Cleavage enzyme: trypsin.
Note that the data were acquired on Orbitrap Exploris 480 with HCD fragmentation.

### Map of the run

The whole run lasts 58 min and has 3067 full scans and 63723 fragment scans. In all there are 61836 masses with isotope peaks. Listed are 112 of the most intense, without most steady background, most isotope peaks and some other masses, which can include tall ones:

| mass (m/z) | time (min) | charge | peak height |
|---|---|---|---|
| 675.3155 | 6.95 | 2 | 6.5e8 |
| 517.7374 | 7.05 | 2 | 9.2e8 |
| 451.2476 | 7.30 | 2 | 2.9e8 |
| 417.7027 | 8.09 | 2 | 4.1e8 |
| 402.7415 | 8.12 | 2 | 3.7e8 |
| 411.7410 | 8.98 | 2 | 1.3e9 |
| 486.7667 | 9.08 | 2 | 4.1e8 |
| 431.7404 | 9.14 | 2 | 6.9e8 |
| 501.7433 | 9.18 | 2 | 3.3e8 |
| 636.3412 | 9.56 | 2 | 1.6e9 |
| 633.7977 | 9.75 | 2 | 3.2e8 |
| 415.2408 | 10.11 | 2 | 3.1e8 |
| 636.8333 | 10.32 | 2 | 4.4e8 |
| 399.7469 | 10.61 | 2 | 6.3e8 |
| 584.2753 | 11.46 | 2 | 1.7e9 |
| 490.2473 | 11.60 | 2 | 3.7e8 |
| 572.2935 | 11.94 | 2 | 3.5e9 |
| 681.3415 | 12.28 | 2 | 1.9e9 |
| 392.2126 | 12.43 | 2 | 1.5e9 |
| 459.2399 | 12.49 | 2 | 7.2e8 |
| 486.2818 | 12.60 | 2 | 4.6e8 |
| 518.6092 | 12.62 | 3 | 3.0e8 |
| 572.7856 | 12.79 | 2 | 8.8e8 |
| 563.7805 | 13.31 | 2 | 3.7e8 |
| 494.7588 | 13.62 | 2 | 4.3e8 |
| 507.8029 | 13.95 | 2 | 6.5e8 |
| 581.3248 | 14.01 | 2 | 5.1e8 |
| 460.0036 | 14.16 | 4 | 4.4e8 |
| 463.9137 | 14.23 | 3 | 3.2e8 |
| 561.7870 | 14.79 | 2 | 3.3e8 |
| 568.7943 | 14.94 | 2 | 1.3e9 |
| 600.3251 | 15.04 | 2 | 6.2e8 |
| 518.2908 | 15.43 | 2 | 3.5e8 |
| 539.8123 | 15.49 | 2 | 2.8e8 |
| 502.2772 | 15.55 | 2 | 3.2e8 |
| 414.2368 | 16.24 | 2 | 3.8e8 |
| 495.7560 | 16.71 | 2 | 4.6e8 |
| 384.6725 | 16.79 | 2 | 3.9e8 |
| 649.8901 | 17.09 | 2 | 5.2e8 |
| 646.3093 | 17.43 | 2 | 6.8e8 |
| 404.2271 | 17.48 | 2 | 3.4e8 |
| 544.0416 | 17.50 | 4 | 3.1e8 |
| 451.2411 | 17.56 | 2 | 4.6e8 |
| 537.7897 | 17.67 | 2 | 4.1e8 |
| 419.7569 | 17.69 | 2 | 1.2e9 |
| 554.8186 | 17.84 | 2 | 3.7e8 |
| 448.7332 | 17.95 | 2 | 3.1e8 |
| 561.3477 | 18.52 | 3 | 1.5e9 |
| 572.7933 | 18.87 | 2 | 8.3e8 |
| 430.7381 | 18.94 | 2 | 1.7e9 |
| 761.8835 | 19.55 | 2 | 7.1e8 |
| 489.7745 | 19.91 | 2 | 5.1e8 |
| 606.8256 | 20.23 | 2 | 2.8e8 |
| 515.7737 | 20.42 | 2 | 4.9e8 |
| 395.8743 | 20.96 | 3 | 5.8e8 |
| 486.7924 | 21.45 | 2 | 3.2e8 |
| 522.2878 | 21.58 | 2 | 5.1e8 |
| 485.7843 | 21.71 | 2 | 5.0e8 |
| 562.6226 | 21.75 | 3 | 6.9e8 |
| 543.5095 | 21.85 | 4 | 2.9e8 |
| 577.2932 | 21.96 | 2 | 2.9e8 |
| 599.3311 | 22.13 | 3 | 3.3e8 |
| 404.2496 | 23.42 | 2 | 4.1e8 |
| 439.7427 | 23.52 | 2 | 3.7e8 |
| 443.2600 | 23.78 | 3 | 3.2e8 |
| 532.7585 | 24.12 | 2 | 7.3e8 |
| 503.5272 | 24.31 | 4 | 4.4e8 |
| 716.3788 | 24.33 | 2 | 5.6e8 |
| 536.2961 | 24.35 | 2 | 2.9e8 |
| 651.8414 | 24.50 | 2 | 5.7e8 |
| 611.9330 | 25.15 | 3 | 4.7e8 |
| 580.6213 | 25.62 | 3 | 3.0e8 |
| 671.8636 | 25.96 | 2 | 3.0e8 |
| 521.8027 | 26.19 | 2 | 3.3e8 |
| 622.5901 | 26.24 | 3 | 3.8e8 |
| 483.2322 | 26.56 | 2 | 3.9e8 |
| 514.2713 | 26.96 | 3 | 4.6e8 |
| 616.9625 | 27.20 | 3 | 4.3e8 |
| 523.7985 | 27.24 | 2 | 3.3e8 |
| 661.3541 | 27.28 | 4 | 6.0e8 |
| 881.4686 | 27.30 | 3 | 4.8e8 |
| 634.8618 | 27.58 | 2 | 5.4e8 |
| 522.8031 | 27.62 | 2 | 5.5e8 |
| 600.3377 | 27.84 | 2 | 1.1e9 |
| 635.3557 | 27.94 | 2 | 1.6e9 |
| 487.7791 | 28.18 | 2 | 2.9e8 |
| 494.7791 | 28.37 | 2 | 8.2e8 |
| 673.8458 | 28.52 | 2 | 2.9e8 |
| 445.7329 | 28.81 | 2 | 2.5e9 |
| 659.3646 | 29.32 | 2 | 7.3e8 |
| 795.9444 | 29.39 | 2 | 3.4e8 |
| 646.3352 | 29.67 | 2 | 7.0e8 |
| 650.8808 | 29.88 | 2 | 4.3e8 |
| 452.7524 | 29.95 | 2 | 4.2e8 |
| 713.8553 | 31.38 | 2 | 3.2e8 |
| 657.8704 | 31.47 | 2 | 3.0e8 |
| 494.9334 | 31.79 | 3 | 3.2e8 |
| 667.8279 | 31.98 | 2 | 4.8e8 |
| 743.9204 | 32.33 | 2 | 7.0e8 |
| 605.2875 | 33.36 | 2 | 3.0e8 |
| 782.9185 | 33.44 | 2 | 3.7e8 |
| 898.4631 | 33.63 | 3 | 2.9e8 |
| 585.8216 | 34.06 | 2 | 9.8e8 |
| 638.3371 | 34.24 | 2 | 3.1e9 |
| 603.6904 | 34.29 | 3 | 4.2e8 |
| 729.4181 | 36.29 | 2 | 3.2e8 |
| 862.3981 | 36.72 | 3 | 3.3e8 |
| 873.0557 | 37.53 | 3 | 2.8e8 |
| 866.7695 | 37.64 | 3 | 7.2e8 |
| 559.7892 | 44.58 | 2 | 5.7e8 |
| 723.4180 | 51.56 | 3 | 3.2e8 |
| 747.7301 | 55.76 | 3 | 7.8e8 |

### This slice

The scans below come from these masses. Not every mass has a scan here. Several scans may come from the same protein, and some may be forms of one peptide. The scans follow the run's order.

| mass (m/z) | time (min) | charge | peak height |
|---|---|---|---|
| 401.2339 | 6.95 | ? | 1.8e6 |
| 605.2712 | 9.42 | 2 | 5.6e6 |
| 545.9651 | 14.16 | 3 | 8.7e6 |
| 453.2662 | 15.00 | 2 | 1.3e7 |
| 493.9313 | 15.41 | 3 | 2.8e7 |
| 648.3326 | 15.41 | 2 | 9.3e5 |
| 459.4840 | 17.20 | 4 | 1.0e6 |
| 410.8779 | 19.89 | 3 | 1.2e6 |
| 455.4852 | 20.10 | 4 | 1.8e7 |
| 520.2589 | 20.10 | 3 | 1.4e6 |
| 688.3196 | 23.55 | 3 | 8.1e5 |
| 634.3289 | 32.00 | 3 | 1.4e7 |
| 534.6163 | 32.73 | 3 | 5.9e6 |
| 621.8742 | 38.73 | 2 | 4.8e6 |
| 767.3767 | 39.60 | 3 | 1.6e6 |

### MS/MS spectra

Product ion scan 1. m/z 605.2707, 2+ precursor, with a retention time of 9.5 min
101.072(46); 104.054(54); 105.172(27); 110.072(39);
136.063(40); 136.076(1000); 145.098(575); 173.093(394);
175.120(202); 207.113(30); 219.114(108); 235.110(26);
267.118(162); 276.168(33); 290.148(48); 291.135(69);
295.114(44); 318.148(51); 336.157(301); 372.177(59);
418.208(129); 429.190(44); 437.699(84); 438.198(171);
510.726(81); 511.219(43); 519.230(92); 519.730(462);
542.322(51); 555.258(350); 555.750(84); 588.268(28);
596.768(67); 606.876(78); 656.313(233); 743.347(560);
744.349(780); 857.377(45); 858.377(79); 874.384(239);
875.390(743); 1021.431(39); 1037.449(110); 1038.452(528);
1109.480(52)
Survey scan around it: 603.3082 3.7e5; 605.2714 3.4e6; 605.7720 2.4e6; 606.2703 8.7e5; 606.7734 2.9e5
Sequence: TAYMSTHQDR
Estimated probability: 0.99
Protein: Glycine acetyltransferase (C3Y92_01700, A0A4V0YQE5, Solidesulfovibrio carbinolicus)
Peak identities: {"175.120": "y1+", "290.148": "y2+", "418.208": "y3+", "656.313": "y5+", "743.347": "y6+", "372.177": "y6++", "874.384": "y7+", "437.699": "y7++", "1037.449": "y8+", "519.230": "y8++", "173.093": "b2+", "336.157": "b3+", "429.190": "y7-NH3++", "318.148": "b3-H2O+", "145.098": "a2+", "207.113": "AY-CO internal", "235.110": "AY internal", "267.118": "YM-CO internal", "295.114": "YM internal", "101.072": "imm Q", "104.054": "imm M", "110.072": "imm H", "136.076": "imm Y"}

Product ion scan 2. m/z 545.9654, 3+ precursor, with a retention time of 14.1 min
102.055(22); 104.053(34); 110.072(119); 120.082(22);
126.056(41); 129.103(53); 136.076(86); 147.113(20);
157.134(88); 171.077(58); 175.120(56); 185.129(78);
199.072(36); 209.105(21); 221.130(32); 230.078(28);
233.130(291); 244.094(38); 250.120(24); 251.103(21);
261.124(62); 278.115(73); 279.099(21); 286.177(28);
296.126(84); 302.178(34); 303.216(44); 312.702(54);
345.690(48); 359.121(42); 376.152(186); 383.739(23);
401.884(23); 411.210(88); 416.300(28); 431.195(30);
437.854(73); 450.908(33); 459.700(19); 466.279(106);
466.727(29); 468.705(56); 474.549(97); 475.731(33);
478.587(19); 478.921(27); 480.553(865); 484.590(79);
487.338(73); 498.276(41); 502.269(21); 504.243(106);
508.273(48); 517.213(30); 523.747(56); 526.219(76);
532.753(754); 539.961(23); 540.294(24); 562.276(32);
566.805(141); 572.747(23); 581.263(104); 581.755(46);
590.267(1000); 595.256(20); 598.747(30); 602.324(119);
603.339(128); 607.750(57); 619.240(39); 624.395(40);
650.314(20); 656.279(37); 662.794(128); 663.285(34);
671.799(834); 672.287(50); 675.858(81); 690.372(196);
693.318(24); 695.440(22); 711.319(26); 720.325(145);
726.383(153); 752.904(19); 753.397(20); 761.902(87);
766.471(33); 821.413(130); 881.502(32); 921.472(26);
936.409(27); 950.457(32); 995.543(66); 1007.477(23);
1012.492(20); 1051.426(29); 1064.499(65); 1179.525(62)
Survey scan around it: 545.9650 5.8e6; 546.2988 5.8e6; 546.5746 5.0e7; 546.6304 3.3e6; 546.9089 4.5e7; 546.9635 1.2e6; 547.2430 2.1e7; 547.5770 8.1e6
Sequence: LATFAHNDAAHALKR
Estimated probability: 0.99
Protein: Glycine acetyltransferase (C3Y92_01700, A0A4V0YQE5, Solidesulfovibrio carbinolicus)
Peak identities: {"175.120": "y1+", "303.216": "y2+", "416.300": "y3+", "487.338": "y4+", "624.395": "y5+", "312.702": "y5++", "695.440": "y6+", "766.471": "y7+", "383.739": "y7++", "881.502": "y8+", "995.543": "y9+", "498.276": "y9++", "566.805": "y10++", "602.324": "y11++", "675.858": "y12++", "450.908": "y12+++", "726.383": "y13++", "484.590": "y13+++", "761.902": "y14++", "508.273": "y14+++", "185.129": "b2+", "286.177": "b3+", "1012.492": "b10+", "157.134": "a2+", "539.961": "precursor-H2O+++", "540.294": "precursor-NH3+++", "110.072": "imm H", "120.082": "imm F"}

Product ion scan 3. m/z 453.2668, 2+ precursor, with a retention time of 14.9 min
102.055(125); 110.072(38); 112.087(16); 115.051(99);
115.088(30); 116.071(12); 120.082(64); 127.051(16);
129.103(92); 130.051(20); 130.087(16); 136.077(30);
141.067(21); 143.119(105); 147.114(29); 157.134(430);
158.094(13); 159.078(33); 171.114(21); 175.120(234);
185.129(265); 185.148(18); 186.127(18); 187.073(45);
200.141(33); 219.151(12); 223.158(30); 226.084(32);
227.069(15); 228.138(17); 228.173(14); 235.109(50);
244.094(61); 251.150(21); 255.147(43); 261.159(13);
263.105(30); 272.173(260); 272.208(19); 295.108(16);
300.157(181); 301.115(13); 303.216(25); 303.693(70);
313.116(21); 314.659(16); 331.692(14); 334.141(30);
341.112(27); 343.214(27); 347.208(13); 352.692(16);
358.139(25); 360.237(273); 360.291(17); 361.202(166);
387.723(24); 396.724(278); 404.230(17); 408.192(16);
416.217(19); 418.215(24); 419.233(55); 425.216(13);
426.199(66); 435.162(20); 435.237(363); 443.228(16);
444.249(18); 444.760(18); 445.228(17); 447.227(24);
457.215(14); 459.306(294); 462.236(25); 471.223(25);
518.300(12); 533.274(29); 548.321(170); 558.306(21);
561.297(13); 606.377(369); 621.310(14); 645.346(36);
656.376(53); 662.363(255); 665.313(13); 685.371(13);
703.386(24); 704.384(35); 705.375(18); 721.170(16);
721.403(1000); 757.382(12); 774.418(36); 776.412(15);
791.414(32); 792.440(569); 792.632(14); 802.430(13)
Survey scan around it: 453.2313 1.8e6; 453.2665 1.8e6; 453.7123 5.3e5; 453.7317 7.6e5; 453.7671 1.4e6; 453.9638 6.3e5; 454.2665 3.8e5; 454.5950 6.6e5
Sequence: LADFVGKR
Estimated probability: 0.99
Protein: Glycine acetyltransferase (C3Y92_01700, A0A4V0YQE5, Solidesulfovibrio carbinolicus)
Peak identities: {"175.120": "y1+", "303.216": "y2+", "360.237": "y3+", "459.306": "y4+", "606.377": "y5+", "303.693": "y5++", "721.403": "y6+", "361.202": "y6++", "792.440": "y7+", "396.724": "y7++", "185.129": "b2+", "300.157": "b3+", "447.227": "b4+", "158.094": "y1-NH3+", "343.214": "y3-NH3+", "703.386": "y6-H2O+", "352.692": "y6-NH3++", "387.723": "y7-H2O++", "157.134": "a2+", "419.233": "a4+", "159.078": "AD-CO internal", "187.073": "AD internal", "235.109": "DF-CO internal", "263.105": "DF internal", "334.141": "ADF internal", "112.087": "imm R-NH3", "120.082": "imm F"}
Probably mixed in: GGENIYPR [z=2] - b2+ 115.051, b3+ 244.094, y2+ 272.173, b4+ 358.139, y3+ 435.237, b5+ 471.223, y4+ 548.321, y5+ 662.363, y6+ 791.414

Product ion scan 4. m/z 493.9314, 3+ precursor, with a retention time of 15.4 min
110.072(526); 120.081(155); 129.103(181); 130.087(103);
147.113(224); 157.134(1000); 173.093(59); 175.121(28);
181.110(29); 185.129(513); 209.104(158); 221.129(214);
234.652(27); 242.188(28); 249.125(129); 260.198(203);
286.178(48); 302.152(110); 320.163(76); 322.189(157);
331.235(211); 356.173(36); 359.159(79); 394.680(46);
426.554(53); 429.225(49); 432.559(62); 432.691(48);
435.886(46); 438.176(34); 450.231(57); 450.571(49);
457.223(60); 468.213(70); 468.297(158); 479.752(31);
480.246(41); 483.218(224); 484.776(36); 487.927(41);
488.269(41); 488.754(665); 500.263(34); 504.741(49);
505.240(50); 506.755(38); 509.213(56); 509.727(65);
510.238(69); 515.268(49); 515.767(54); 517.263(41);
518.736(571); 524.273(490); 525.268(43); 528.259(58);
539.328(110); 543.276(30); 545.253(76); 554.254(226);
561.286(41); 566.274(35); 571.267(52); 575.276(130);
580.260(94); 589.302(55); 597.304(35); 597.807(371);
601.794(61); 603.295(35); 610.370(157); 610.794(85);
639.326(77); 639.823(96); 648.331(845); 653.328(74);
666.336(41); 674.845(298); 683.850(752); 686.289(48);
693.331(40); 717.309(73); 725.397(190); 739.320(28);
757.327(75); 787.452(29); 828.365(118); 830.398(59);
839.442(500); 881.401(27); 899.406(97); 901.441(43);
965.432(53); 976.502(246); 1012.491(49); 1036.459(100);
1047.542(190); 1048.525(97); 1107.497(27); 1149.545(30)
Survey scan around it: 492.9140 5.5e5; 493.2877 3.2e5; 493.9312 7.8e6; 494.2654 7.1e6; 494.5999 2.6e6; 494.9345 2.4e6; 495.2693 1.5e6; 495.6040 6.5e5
Against scan 2, this peptide measures about 156.10 Da lighter. The peaks in common include that scan's b2+, b3+ and b10+. Moved by the same mass, divided by the ion's charge: that scan's y2+ to 147.113 (y1+ here), y3+ to 260.198 (y2+ here), y4+ to 331.235 (y3+ here), y5+ to 468.297 (y4+ here), y5++ to 234.652 (y4++ here).
Sequence: LATFAHNDAAHALK
Estimated probability: 0.99
Protein: Glycine acetyltransferase (C3Y92_01700, A0A4V0YQE5, Solidesulfovibrio carbinolicus)
Peak identities: {"147.113": "y1+", "260.198": "y2+", "331.235": "y3+", "468.297": "y4+", "234.652": "y4++", "539.328": "y5+", "610.370": "y6+", "725.397": "y7+", "839.442": "y8+", "976.502": "y9+", "488.754": "y9++", "1047.542": "y10+", "524.273": "y10++", "597.807": "y11++", "648.331": "y12++", "432.559": "y12+++", "683.850": "y13++", "185.129": "b2+", "286.178": "b3+", "1012.491": "b10+", "506.755": "b10++", "1149.545": "b11+", "575.276": "b11++", "610.794": "b12++", "129.103": "y1-H2O+", "130.087": "y1-NH3+", "242.188": "y2-H2O+", "479.752": "y9-H2O++", "480.246": "y9-NH3++", "515.268": "y10-H2O++", "639.326": "y12-H2O++", "639.823": "y12-NH3++", "674.845": "y13-H2O++", "566.274": "b11-H2O++", "601.794": "b12-H2O++", "157.134": "a2+", "487.927": "precursor-H2O+++", "173.093": "AT internal", "181.110": "AH-CO internal", "209.104": "AH internal", "221.129": "TF-CO internal", "249.125": "TF internal", "302.152": "ATF-H2O internal", "320.163": "ATF internal", "322.189": "HAL internal", "356.173": "FAH internal", "438.176": "AHND internal", "457.223": "TFAH internal", "110.072": "imm H", "120.081": "imm F", "515.767": "y10-H2O++ iso1"}

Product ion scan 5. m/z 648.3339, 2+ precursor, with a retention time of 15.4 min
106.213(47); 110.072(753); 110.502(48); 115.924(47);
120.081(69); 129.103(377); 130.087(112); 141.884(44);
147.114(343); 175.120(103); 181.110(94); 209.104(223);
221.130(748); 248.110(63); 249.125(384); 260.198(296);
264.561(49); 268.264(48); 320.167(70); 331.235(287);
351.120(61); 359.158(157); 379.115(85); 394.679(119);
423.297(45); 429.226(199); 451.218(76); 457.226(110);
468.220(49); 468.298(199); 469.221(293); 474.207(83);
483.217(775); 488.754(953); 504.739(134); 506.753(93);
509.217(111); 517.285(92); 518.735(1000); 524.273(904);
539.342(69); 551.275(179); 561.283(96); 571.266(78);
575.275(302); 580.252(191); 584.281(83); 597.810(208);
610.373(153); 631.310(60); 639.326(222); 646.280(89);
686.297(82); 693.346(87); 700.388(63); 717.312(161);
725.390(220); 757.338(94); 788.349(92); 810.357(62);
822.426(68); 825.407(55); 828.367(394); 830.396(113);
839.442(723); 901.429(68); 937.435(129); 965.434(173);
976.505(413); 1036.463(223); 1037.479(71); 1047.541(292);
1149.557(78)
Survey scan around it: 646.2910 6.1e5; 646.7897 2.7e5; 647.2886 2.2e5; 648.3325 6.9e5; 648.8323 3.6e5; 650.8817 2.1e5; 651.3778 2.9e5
Against scan 4, the neutral mass is about 184.12 Da lighter. The two peak together, so the shorter may have broken off the longer in the ion source. Shared peaks include scan 4's y6+, y7+, y8+, y9+, y9++, y10+, y10++ and y11++. Shifted by that mass, divided by the ion's charge: that scan's b10+ to 828.367 (b8+ here), b11+ to 965.434 (b9+ here), b11++ to 483.217 (b9++ here), b12++ to 518.735 (b10++ here).
Sequence: TFAHNDAAHALK
Estimated probability: 0.99
Protein: Glycine acetyltransferase (C3Y92_01700, A0A4V0YQE5, Solidesulfovibrio carbinolicus)
Peak identities: {"147.114": "y1+", "260.198": "y2+", "331.235": "y3+", "468.298": "y4+", "539.342": "y5+", "610.373": "y6+", "725.390": "y7+", "839.442": "y8+", "976.505": "y9+", "488.754": "y9++", "1047.541": "y10+", "524.273": "y10++", "597.810": "y11++", "249.125": "b2+", "320.167": "b3+", "457.226": "b4+", "571.266": "b5+", "686.297": "b6+", "757.338": "b7+", "828.367": "b8+", "965.434": "b9+", "483.217": "b9++", "1036.463": "b10+", "518.735": "b10++", "1149.557": "b11+", "575.275": "b11++", "129.103": "y1-H2O+", "130.087": "y1-NH3+", "822.426": "y8-NH3+", "810.357": "b8-H2O+", "474.207": "b9-H2O++", "221.130": "a2+", "429.226": "a4+", "937.435": "a9+", "639.326": "precursor-H2O++", "181.110": "AH-CO internal", "209.104": "AH internal", "110.072": "imm H", "120.081": "imm F"}

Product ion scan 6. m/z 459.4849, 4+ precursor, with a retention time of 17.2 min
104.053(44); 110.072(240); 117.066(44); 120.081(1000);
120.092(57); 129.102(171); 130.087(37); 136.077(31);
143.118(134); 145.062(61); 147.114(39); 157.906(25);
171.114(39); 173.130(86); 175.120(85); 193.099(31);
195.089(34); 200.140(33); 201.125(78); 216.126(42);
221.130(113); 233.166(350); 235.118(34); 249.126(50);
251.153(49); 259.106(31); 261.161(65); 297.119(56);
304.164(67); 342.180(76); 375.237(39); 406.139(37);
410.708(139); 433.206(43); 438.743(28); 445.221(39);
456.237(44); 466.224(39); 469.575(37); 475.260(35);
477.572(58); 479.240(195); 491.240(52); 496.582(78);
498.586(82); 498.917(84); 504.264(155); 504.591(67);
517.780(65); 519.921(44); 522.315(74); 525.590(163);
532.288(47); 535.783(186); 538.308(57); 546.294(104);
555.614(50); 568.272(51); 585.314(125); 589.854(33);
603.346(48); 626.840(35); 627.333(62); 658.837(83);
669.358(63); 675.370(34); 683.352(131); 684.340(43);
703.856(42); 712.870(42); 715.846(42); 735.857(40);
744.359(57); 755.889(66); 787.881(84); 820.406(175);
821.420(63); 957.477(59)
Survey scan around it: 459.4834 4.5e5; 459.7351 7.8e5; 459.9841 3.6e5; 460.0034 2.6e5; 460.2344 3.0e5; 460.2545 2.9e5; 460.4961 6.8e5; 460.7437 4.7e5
Sequence: FLSGNM(+15.99)VLHHHLEER
Estimated probability: 0.99
Protein: Glycine acetyltransferase (C3Y92_01700, A0A4V0YQE5, Solidesulfovibrio carbinolicus)
Peak identities: {"175.120": "y1+", "304.164": "y2+", "433.206": "y3+", "546.294": "y4+", "683.352": "y5+", "342.180": "y5++", "820.406": "y6+", "410.708": "y6++", "957.477": "y7+", "479.240": "y7++", "535.783": "y8++", "585.314": "y9++", "658.837": "y10++", "715.846": "y11++", "477.572": "y11+++", "744.359": "y12++", "496.582": "y12+++", "787.881": "y13++", "525.590": "y13+++", "261.161": "b2+", "735.857": "y12-NH3++", "568.272": "b10-NH3++", "233.166": "a2+", "117.066": "SG-CO internal", "145.062": "SG internal", "173.130": "LS-CO internal", "201.125": "LS internal", "251.153": "LH internal", "259.106": "SGN internal", "406.139": "SGNM(+15.99) internal", "104.053": "imm M", "110.072": "imm H", "120.081": "imm F"}

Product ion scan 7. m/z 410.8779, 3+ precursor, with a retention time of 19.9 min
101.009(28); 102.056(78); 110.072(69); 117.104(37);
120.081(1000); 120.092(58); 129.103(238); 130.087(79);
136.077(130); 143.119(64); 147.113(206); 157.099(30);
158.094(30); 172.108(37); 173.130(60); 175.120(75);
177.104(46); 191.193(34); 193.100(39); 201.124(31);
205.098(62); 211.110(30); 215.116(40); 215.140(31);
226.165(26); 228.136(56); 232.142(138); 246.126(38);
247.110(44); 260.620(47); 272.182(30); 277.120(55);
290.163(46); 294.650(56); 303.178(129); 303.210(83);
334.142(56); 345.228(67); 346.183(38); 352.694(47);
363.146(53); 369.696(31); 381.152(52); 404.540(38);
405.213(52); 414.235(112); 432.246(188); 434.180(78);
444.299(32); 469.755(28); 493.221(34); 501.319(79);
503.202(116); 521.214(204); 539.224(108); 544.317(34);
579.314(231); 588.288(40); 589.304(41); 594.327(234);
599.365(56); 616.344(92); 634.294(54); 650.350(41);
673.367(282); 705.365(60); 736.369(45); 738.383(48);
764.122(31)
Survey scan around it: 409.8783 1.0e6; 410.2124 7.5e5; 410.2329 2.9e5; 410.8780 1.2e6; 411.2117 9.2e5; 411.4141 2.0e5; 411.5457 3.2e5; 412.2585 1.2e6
Sequence: ENHASIFEGVK
Estimated probability: 0.98
Protein: Glycine acetyltransferase (C3Y92_01700, A0A4V0YQE5, Solidesulfovibrio carbinolicus)
Peak identities: {"147.113": "y1+", "432.246": "y4+", "579.314": "y5+", "290.163": "y5++", "381.152": "b3+", "539.224": "b5+", "493.221": "b9++", "129.103": "y1-H2O+", "130.087": "y1-NH3+", "414.235": "y4-H2O+", "363.146": "b3-H2O+", "434.180": "b4-H2O+", "521.214": "b5-H2O+", "634.294": "b6-H2O+", "102.056": "a1+", "157.099": "GV internal", "173.130": "SI-CO internal", "201.124": "SI internal", "277.120": "FE internal", "334.142": "FEG internal", "110.072": "imm H", "120.081": "imm F"}
Probably mixed in: FGDGVGLR [z=2] - y1+ 175.120, b2+ 205.098, y3+ 345.228, y5+ 501.319, y6+ 616.344, y7+ 673.367

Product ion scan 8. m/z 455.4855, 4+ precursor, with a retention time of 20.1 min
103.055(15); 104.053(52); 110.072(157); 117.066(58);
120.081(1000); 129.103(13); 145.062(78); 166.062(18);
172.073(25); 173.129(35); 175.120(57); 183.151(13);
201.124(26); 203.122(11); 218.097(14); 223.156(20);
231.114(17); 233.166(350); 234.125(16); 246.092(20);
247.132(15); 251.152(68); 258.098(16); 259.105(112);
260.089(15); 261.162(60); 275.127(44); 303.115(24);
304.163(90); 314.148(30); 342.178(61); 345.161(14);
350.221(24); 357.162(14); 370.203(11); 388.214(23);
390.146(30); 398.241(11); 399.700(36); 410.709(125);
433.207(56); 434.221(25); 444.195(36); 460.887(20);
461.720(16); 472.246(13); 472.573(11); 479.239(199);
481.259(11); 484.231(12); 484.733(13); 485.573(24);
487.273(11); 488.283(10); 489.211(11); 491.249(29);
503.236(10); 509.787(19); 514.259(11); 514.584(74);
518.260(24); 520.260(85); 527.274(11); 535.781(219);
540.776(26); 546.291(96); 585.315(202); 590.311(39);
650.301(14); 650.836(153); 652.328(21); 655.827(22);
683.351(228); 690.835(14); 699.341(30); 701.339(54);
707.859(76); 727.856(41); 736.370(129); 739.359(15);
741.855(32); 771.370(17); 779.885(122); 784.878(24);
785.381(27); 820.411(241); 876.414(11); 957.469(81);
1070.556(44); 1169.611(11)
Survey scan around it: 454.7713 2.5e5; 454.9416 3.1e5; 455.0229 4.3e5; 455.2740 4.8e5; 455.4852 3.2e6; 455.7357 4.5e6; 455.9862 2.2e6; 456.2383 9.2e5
Against scan 6, the neutral mass is about 16.00 Da lighter. Shared peaks include scan 6's y5+, y5++, y6+, y6++, y7+, y7++, y8++ and y9++. Moved by the same mass, divided by the ion's charge: scan 6's y10++ to 650.836, y11++ to 707.859, y12++ to 736.370, y12+++ to 491.249, y13++ to 779.885.
Sequence: FLSGNMVLHHHLEER
Estimated probability: 0.99
Protein: Glycine acetyltransferase (C3Y92_01700, A0A4V0YQE5, Solidesulfovibrio carbinolicus)
Peak identities: {"175.120": "y1+", "304.163": "y2+", "433.207": "y3+", "546.291": "y4+", "683.351": "y5+", "342.178": "y5++", "820.411": "y6+", "410.709": "y6++", "957.469": "y7+", "479.239": "y7++", "1070.556": "y8+", "535.781": "y8++", "585.315": "y9++", "650.836": "y10++", "707.859": "y11++", "736.370": "y12++", "491.249": "y12+++", "779.885": "y13++", "520.260": "y13+++", "261.162": "b2+", "650.301": "b6+", "699.341": "y11-NH3++", "727.856": "y12-NH3++", "771.370": "y13-NH3++", "233.166": "a2+", "117.066": "SG-CO internal", "145.062": "SG internal", "172.073": "GN internal", "173.129": "LS-CO internal", "201.124": "LS internal", "218.097": "NM-CO internal", "223.156": "LH-CO internal", "246.092": "NM internal", "247.132": "HH-CO internal", "251.152": "LH internal", "259.105": "SGN internal", "275.127": "HH internal", "303.115": "GNM internal", "345.161": "NMV internal", "350.221": "VLH internal", "388.214": "LHH internal", "390.146": "SGNM internal", "481.259": "MVLH internal", "104.053": "imm M", "110.072": "imm H", "120.081": "imm F"}

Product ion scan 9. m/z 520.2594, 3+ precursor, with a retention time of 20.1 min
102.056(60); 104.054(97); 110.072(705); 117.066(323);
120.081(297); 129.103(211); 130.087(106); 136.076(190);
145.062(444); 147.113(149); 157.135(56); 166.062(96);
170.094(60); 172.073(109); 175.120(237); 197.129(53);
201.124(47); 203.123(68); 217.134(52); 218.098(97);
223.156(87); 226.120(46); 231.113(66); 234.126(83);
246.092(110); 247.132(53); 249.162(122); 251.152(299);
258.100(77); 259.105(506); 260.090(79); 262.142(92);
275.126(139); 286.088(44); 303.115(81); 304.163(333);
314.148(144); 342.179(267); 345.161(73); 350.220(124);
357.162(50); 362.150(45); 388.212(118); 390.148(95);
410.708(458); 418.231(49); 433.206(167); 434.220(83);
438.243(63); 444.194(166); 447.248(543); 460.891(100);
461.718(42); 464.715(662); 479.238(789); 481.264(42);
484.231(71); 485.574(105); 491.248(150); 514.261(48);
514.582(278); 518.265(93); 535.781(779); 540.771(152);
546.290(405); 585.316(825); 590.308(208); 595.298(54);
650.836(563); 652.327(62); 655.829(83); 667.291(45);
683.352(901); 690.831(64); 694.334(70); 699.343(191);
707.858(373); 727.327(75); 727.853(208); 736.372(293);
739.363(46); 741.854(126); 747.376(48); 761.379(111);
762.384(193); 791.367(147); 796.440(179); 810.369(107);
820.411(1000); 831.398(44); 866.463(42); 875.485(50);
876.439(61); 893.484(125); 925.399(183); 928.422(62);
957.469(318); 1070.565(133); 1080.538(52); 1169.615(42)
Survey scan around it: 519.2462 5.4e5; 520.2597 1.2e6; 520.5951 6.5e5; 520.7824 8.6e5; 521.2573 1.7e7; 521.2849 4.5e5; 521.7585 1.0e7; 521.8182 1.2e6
Relative to scan 8, the neutral mass is about 260.16 Da lighter. The two peak together, so the shorter may have broken off the longer in the ion source. Recurring here: scan 8's y7+, y7++, y8++, y9++, y10++, y11++, y12++ and y12+++. Shifted by that mass: scan 8's b6+ to 390.148 (b4+ here).
Sequence: SGNMVLHHHLEER
Estimated probability: 0.99
Protein: Glycine acetyltransferase (C3Y92_01700, A0A4V0YQE5, Solidesulfovibrio carbinolicus)
Peak identities: {"175.120": "y1+", "304.163": "y2+", "433.206": "y3+", "546.290": "y4+", "683.352": "y5+", "342.179": "y5++", "820.411": "y6+", "410.708": "y6++", "957.469": "y7+", "479.238": "y7++", "535.781": "y8++", "1169.615": "y9+", "585.316": "y9++", "650.836": "y10++", "707.858": "y11++", "736.372": "y12++", "491.248": "y12+++", "145.062": "b2+", "259.105": "b3+", "390.148": "b4+", "739.363": "b7+", "699.343": "y11-NH3++", "727.853": "y12-NH3++", "117.066": "a2+", "231.113": "a3+", "362.150": "a4+", "514.261": "precursor-H2O+++", "514.582": "precursor-NH3+++", "172.073": "GN internal", "218.098": "NM-CO internal", "223.156": "LH-CO internal", "246.092": "NM internal", "247.132": "HH-CO internal", "251.152": "LH internal", "275.126": "HH internal", "303.115": "GNM internal", "345.161": "NMV internal", "350.220": "VLH internal", "388.212": "LHH internal", "481.264": "MVLH internal", "102.056": "imm E", "104.054": "imm M", "110.072": "imm H"}

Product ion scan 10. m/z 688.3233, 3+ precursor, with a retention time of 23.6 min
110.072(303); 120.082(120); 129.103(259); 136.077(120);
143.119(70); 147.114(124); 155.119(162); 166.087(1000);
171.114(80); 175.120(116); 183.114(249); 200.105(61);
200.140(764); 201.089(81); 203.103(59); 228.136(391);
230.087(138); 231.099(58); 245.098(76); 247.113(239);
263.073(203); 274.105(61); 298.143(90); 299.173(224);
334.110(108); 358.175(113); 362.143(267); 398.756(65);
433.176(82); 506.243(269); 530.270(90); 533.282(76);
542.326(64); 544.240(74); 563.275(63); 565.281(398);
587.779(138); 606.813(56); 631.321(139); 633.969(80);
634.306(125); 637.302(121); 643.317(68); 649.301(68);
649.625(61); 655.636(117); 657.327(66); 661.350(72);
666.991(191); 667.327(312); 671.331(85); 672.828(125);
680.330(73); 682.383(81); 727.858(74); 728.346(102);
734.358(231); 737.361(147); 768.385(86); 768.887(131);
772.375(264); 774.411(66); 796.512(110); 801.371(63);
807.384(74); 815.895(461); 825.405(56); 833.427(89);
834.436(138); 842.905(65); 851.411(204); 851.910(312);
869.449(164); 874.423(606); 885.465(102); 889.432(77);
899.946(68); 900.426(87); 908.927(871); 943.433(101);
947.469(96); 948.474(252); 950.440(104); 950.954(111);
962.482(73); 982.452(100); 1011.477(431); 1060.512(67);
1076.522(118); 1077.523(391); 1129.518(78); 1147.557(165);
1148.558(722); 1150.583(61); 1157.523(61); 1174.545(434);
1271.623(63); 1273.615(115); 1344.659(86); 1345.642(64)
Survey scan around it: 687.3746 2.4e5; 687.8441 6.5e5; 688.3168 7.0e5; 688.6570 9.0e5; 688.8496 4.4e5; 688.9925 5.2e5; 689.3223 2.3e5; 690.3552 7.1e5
Sequence: VM(+15.99)DASAQAVYHWGTGPGGSR
Estimated probability: 0.99
Protein: Glycine acetyltransferase (C3Y92_01700, A0A4V0YQE5, Solidesulfovibrio carbinolicus)
Peak identities: {"175.120": "y1+", "530.270": "y6+", "631.321": "y7+", "874.423": "y9+", "1011.477": "y10+", "506.243": "y10++", "1174.545": "y11+", "587.779": "y11++", "1273.615": "y12+", "637.302": "y12++", "1344.659": "y13+", "672.828": "y13++", "772.375": "y15++", "815.895": "y16++", "851.411": "y17++", "908.927": "y18++", "982.452": "y19++", "247.113": "b2+", "362.143": "b3+", "433.176": "b4+", "1157.523": "y11-NH3+", "727.858": "y14-H2O++", "728.346": "y14-NH3++", "807.384": "y16-NH3++", "842.905": "y17-NH3++", "900.426": "y18-NH3++", "950.440": "y19-CH4SO++", "183.114": "b2-CH4SO+", "298.143": "b3-CH4SO+", "666.991": "precursor-CH4SO+++", "274.105": "DAS internal", "334.110": "M(+15.99)DA internal", "358.175": "ASAQ internal", "110.072": "imm H", "136.077": "imm Y", "667.327": "precursor-CH4SO+++ iso1", "851.910": "y17++ iso1"}
Probably mixed in: NLAENVSEEELK [z=2] - y1+ 147.114, b2+ 228.136, b3+ 299.173, y6+ 734.358, y7+ 833.427, y8+ 947.469, y9+ 1076.522, y10+ 1147.557

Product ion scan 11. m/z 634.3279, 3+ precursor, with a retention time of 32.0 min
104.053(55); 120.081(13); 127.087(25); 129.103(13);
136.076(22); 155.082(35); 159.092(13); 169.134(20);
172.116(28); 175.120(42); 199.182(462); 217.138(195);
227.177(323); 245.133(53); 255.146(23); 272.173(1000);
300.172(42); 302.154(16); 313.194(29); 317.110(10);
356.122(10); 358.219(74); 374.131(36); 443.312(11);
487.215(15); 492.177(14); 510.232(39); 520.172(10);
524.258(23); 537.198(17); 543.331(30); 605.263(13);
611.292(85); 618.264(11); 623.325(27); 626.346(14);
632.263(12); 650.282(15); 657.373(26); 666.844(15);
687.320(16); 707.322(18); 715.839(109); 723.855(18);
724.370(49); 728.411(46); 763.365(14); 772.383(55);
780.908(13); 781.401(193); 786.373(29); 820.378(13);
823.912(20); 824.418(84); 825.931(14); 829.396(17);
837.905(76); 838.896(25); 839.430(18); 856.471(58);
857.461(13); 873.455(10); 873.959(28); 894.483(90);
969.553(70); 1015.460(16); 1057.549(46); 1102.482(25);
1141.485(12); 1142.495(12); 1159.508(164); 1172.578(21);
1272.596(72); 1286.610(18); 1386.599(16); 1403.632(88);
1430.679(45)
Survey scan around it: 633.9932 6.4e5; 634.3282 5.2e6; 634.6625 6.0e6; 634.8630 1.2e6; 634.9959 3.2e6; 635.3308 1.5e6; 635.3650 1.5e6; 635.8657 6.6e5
Sequence: LIMIGSNDYLGLSHDPR
Estimated probability: 0.99
Protein: Glycine acetyltransferase (C3Y92_01700, A0A4V0YQE5, Solidesulfovibrio carbinolicus)
Peak identities: {"175.120": "y1+", "272.173": "y2+", "524.258": "y4+", "611.292": "y5+", "724.370": "y6+", "781.401": "y7+", "894.483": "y8+", "1057.549": "y9+", "1172.578": "y10+", "1286.610": "y11+", "1430.679": "y13+", "715.839": "y13++", "772.383": "y14++", "837.905": "y15++", "227.177": "b2+", "358.219": "b3+", "255.146": "y2-NH3+", "707.322": "y13-NH3++", "829.396": "y15-NH3++", "199.182": "a2+", "217.138": "IM-CO internal", "245.133": "IM internal", "302.154": "MIG internal", "317.110": "SND internal", "374.131": "GSND internal", "104.053": "imm M", "136.076": "imm Y"}
Probably mixed in: WLLQANPALSR [z=2] - b2+ 300.172, y5+ 543.331, y6+ 657.373, y7+ 728.411, y8+ 856.471, y9+ 969.553

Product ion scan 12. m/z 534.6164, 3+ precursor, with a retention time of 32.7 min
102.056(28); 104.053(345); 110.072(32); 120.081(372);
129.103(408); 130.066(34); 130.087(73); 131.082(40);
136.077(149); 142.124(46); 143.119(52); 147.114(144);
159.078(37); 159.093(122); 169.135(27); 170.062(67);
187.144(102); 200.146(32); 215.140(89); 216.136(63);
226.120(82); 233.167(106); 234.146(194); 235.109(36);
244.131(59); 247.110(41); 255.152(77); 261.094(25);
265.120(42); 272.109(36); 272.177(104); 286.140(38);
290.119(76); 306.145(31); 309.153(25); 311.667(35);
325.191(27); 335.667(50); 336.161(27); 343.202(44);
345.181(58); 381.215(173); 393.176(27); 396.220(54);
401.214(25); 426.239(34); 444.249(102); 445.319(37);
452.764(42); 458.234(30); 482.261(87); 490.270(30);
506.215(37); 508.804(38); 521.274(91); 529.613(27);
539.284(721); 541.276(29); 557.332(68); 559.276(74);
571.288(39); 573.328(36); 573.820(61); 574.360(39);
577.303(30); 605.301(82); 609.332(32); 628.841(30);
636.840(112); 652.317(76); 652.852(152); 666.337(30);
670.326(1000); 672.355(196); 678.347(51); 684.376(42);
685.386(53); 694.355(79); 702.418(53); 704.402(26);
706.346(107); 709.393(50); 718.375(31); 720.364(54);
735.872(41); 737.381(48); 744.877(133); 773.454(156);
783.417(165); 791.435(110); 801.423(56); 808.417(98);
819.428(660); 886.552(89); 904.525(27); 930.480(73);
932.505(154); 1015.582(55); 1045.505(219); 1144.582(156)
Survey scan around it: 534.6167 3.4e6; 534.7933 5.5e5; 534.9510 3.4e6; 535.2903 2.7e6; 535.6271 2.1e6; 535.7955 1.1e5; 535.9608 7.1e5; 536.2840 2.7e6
Sequence: ITDKVDFIMGTFSK
Estimated probability: 0.99
Protein: Glycine acetyltransferase (C3Y92_01700, A0A4V0YQE5, Solidesulfovibrio carbinolicus)
Peak identities: {"147.114": "y1+", "234.146": "y2+", "381.215": "y3+", "482.261": "y4+", "539.284": "y5+", "670.326": "y6+", "335.667": "y6++", "783.417": "y7+", "930.480": "y8+", "1045.505": "y9+", "1144.582": "y10+", "636.840": "y11++", "694.355": "y12++", "744.877": "y13++", "215.140": "b2+", "557.332": "b5+", "672.355": "b6+", "819.428": "b7+", "932.505": "b8+", "129.103": "y1-H2O+", "130.087": "y1-NH3+", "216.136": "y2-H2O+", "521.274": "y5-H2O+", "652.317": "y6-H2O+", "735.872": "y13-H2O++", "801.423": "b7-H2O+", "401.214": "b7-H2O++", "187.144": "a2+", "791.435": "a7+", "131.082": "GT-CO internal", "159.078": "GT internal", "235.109": "FS internal", "244.131": "DK internal", "272.109": "MGT-H2O internal", "290.119": "MGT internal", "306.145": "GTF internal", "345.181": "TDK internal", "393.176": "GTFS internal", "444.249": "TDKV internal", "490.270": "KVDF internal", "104.053": "imm M", "120.081": "imm F"}
Probably mixed in: WLSAMELAQEGLKK [z=3] - y4+ 445.319, y5+ 574.360, y6+ 702.418, y7+ 773.454, y9+ 1015.582

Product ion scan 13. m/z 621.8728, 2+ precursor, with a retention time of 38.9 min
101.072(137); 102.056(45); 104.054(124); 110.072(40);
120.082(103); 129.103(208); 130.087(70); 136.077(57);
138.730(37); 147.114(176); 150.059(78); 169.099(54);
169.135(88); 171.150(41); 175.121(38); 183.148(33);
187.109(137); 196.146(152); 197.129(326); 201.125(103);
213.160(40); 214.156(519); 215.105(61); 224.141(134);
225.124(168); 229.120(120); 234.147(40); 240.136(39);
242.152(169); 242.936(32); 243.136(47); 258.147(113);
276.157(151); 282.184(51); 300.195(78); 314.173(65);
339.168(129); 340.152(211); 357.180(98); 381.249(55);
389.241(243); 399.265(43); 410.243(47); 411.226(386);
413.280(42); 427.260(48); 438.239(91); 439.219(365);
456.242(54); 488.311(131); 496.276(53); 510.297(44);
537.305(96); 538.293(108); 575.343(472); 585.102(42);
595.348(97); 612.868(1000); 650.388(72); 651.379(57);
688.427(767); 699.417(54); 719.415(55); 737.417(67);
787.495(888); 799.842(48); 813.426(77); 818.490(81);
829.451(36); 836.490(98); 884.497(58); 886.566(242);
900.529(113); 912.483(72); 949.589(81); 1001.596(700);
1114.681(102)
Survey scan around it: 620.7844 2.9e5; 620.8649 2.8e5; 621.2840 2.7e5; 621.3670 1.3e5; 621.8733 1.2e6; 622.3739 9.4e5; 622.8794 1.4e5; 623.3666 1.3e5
Sequence: QLDVVLSVLEK
Estimated probability: 0.99
Protein: Glycine acetyltransferase (C3Y92_01700, A0A4V0YQE5, Solidesulfovibrio carbinolicus)
Peak identities: {"147.114": "y1+", "276.157": "y2+", "389.241": "y3+", "488.311": "y4+", "575.343": "y5+", "688.427": "y6+", "787.495": "y7+", "886.566": "y8+", "1001.596": "y9+", "1114.681": "y10+", "242.152": "b2+", "357.180": "b3+", "456.242": "b4+", "129.103": "y1-H2O+", "130.087": "y1-NH3+", "258.147": "y2-H2O+", "224.141": "b2-H2O+", "225.124": "b2-NH3+", "339.168": "b3-H2O+", "340.152": "b3-NH3+", "438.239": "b4-H2O+", "439.219": "b4-NH3+", "537.305": "b5-H2O+", "538.293": "b5-NH3+", "650.388": "b6-H2O+", "651.379": "b6-NH3+", "737.417": "b7-H2O+", "836.490": "b8-H2O+", "101.072": "a1+", "214.156": "a2+", "612.868": "precursor-H2O++", "169.099": "SV-H2O internal", "187.109": "SV internal", "201.125": "LS internal", "213.160": "VL internal", "215.105": "DV internal", "229.120": "LD internal", "243.136": "LE internal", "282.184": "VLS-H2O internal", "300.195": "VLS internal", "314.173": "DVV internal", "399.265": "VVLS internal", "413.280": "LSVL internal", "427.260": "LDVV internal", "102.056": "imm E"}

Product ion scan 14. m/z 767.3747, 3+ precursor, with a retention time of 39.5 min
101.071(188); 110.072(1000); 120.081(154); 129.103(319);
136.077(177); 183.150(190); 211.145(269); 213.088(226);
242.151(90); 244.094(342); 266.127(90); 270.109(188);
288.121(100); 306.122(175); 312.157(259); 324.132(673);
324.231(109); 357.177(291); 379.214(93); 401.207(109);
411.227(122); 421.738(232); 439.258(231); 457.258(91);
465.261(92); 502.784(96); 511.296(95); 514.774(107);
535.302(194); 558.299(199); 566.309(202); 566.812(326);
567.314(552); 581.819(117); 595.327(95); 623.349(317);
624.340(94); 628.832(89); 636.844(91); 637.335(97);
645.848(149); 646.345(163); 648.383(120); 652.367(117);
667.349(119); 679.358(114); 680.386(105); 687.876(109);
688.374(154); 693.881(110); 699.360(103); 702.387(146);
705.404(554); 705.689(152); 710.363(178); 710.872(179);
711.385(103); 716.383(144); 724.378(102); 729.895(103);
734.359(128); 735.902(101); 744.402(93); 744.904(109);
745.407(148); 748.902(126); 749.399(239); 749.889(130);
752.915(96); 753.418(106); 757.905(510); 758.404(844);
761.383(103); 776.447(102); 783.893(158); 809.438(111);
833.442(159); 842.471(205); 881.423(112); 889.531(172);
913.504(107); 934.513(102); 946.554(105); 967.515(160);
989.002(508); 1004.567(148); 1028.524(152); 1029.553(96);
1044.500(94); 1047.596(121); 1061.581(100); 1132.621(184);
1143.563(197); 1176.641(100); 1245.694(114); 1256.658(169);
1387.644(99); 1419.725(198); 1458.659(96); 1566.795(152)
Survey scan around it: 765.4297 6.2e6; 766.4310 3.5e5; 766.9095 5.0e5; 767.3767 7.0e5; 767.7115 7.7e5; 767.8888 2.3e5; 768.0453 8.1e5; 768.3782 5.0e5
Sequence: DAHPDVVFYLDDAHGLGVFGR
Estimated probability: 0.90
Protein: Glycine acetyltransferase (C3Y92_01700, A0A4V0YQE5, Solidesulfovibrio carbinolicus)
Peak identities: {"379.214": "y3+", "535.302": "y5+", "648.383": "y6+", "705.404": "y7+", "842.471": "y8+", "421.738": "y8++", "913.504": "y9+", "457.258": "y9++", "1028.524": "y10+", "514.774": "y10++", "1143.563": "y11+", "1256.658": "y12+", "628.832": "y12++", "1419.725": "y13+", "710.363": "y13++", "1566.795": "y14+", "783.893": "y14++", "833.442": "y15++", "989.002": "y18++", "324.132": "b3+", "734.359": "b7+", "881.423": "b8+", "1044.500": "b9+", "1387.644": "b12+", "1458.659": "b13+", "688.374": "y7-NH3+", "306.122": "b3-H2O+", "761.383": "precursor-H2O+++", "266.127": "AHG internal", "312.157": "PDV internal", "411.227": "PDVV internal", "558.299": "PDVVF internal", "110.072": "imm H", "120.081": "imm F", "136.077": "imm Y"}

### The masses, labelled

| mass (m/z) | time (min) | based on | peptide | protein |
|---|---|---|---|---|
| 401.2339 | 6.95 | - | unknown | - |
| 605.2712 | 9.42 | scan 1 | TAYMSTHQDR | Glycine acetyltransferase (A0A4V0YQE5) |
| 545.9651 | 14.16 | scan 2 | LATFAHNDAAHALKR | Glycine acetyltransferase (A0A4V0YQE5) |
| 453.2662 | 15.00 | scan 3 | LADFVGKR | Glycine acetyltransferase (A0A4V0YQE5) |
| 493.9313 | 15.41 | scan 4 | LATFAHNDAAHALK | Glycine acetyltransferase (A0A4V0YQE5) |
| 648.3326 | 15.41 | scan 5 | TFAHNDAAHALK | Glycine acetyltransferase (A0A4V0YQE5) |
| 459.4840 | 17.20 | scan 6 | FLSGNM(+15.99)VLHHHLEER | Glycine acetyltransferase (A0A4V0YQE5) |
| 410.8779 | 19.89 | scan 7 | ENHASIFEGVK | Glycine acetyltransferase (A0A4V0YQE5) |
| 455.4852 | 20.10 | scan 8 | FLSGNMVLHHHLEER | Glycine acetyltransferase (A0A4V0YQE5) |
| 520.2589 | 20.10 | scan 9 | SGNMVLHHHLEER | Glycine acetyltransferase (A0A4V0YQE5) |
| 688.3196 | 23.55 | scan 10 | VM(+15.99)DASAQAVYHWGTGPGGSR | Glycine acetyltransferase (A0A4V0YQE5) |
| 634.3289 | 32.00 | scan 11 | LIMIGSNDYLGLSHDPR | Glycine acetyltransferase (A0A4V0YQE5) |
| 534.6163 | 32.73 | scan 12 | ITDKVDFIMGTFSK | Glycine acetyltransferase (A0A4V0YQE5) |
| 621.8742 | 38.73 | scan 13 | QLDVVLSVLEK | Glycine acetyltransferase (A0A4V0YQE5) |
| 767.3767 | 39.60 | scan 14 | DAHPDVVFYLDDAHGLGVFGR | Glycine acetyltransferase (A0A4V0YQE5) |

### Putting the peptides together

- Scans 1, 2, 3, 4, 5, 6, 7, 8, 9, 10, 11, 12, 13 and 14: 13 peptides of Glycine acetyltransferase (C3Y92_01700, A0A4V0YQE5, Solidesulfovibrio carbinolicus). These scans cover residues 44-103, 134-144, 150-164, 202-222, 233-246 and 371-391 of its 426 residues.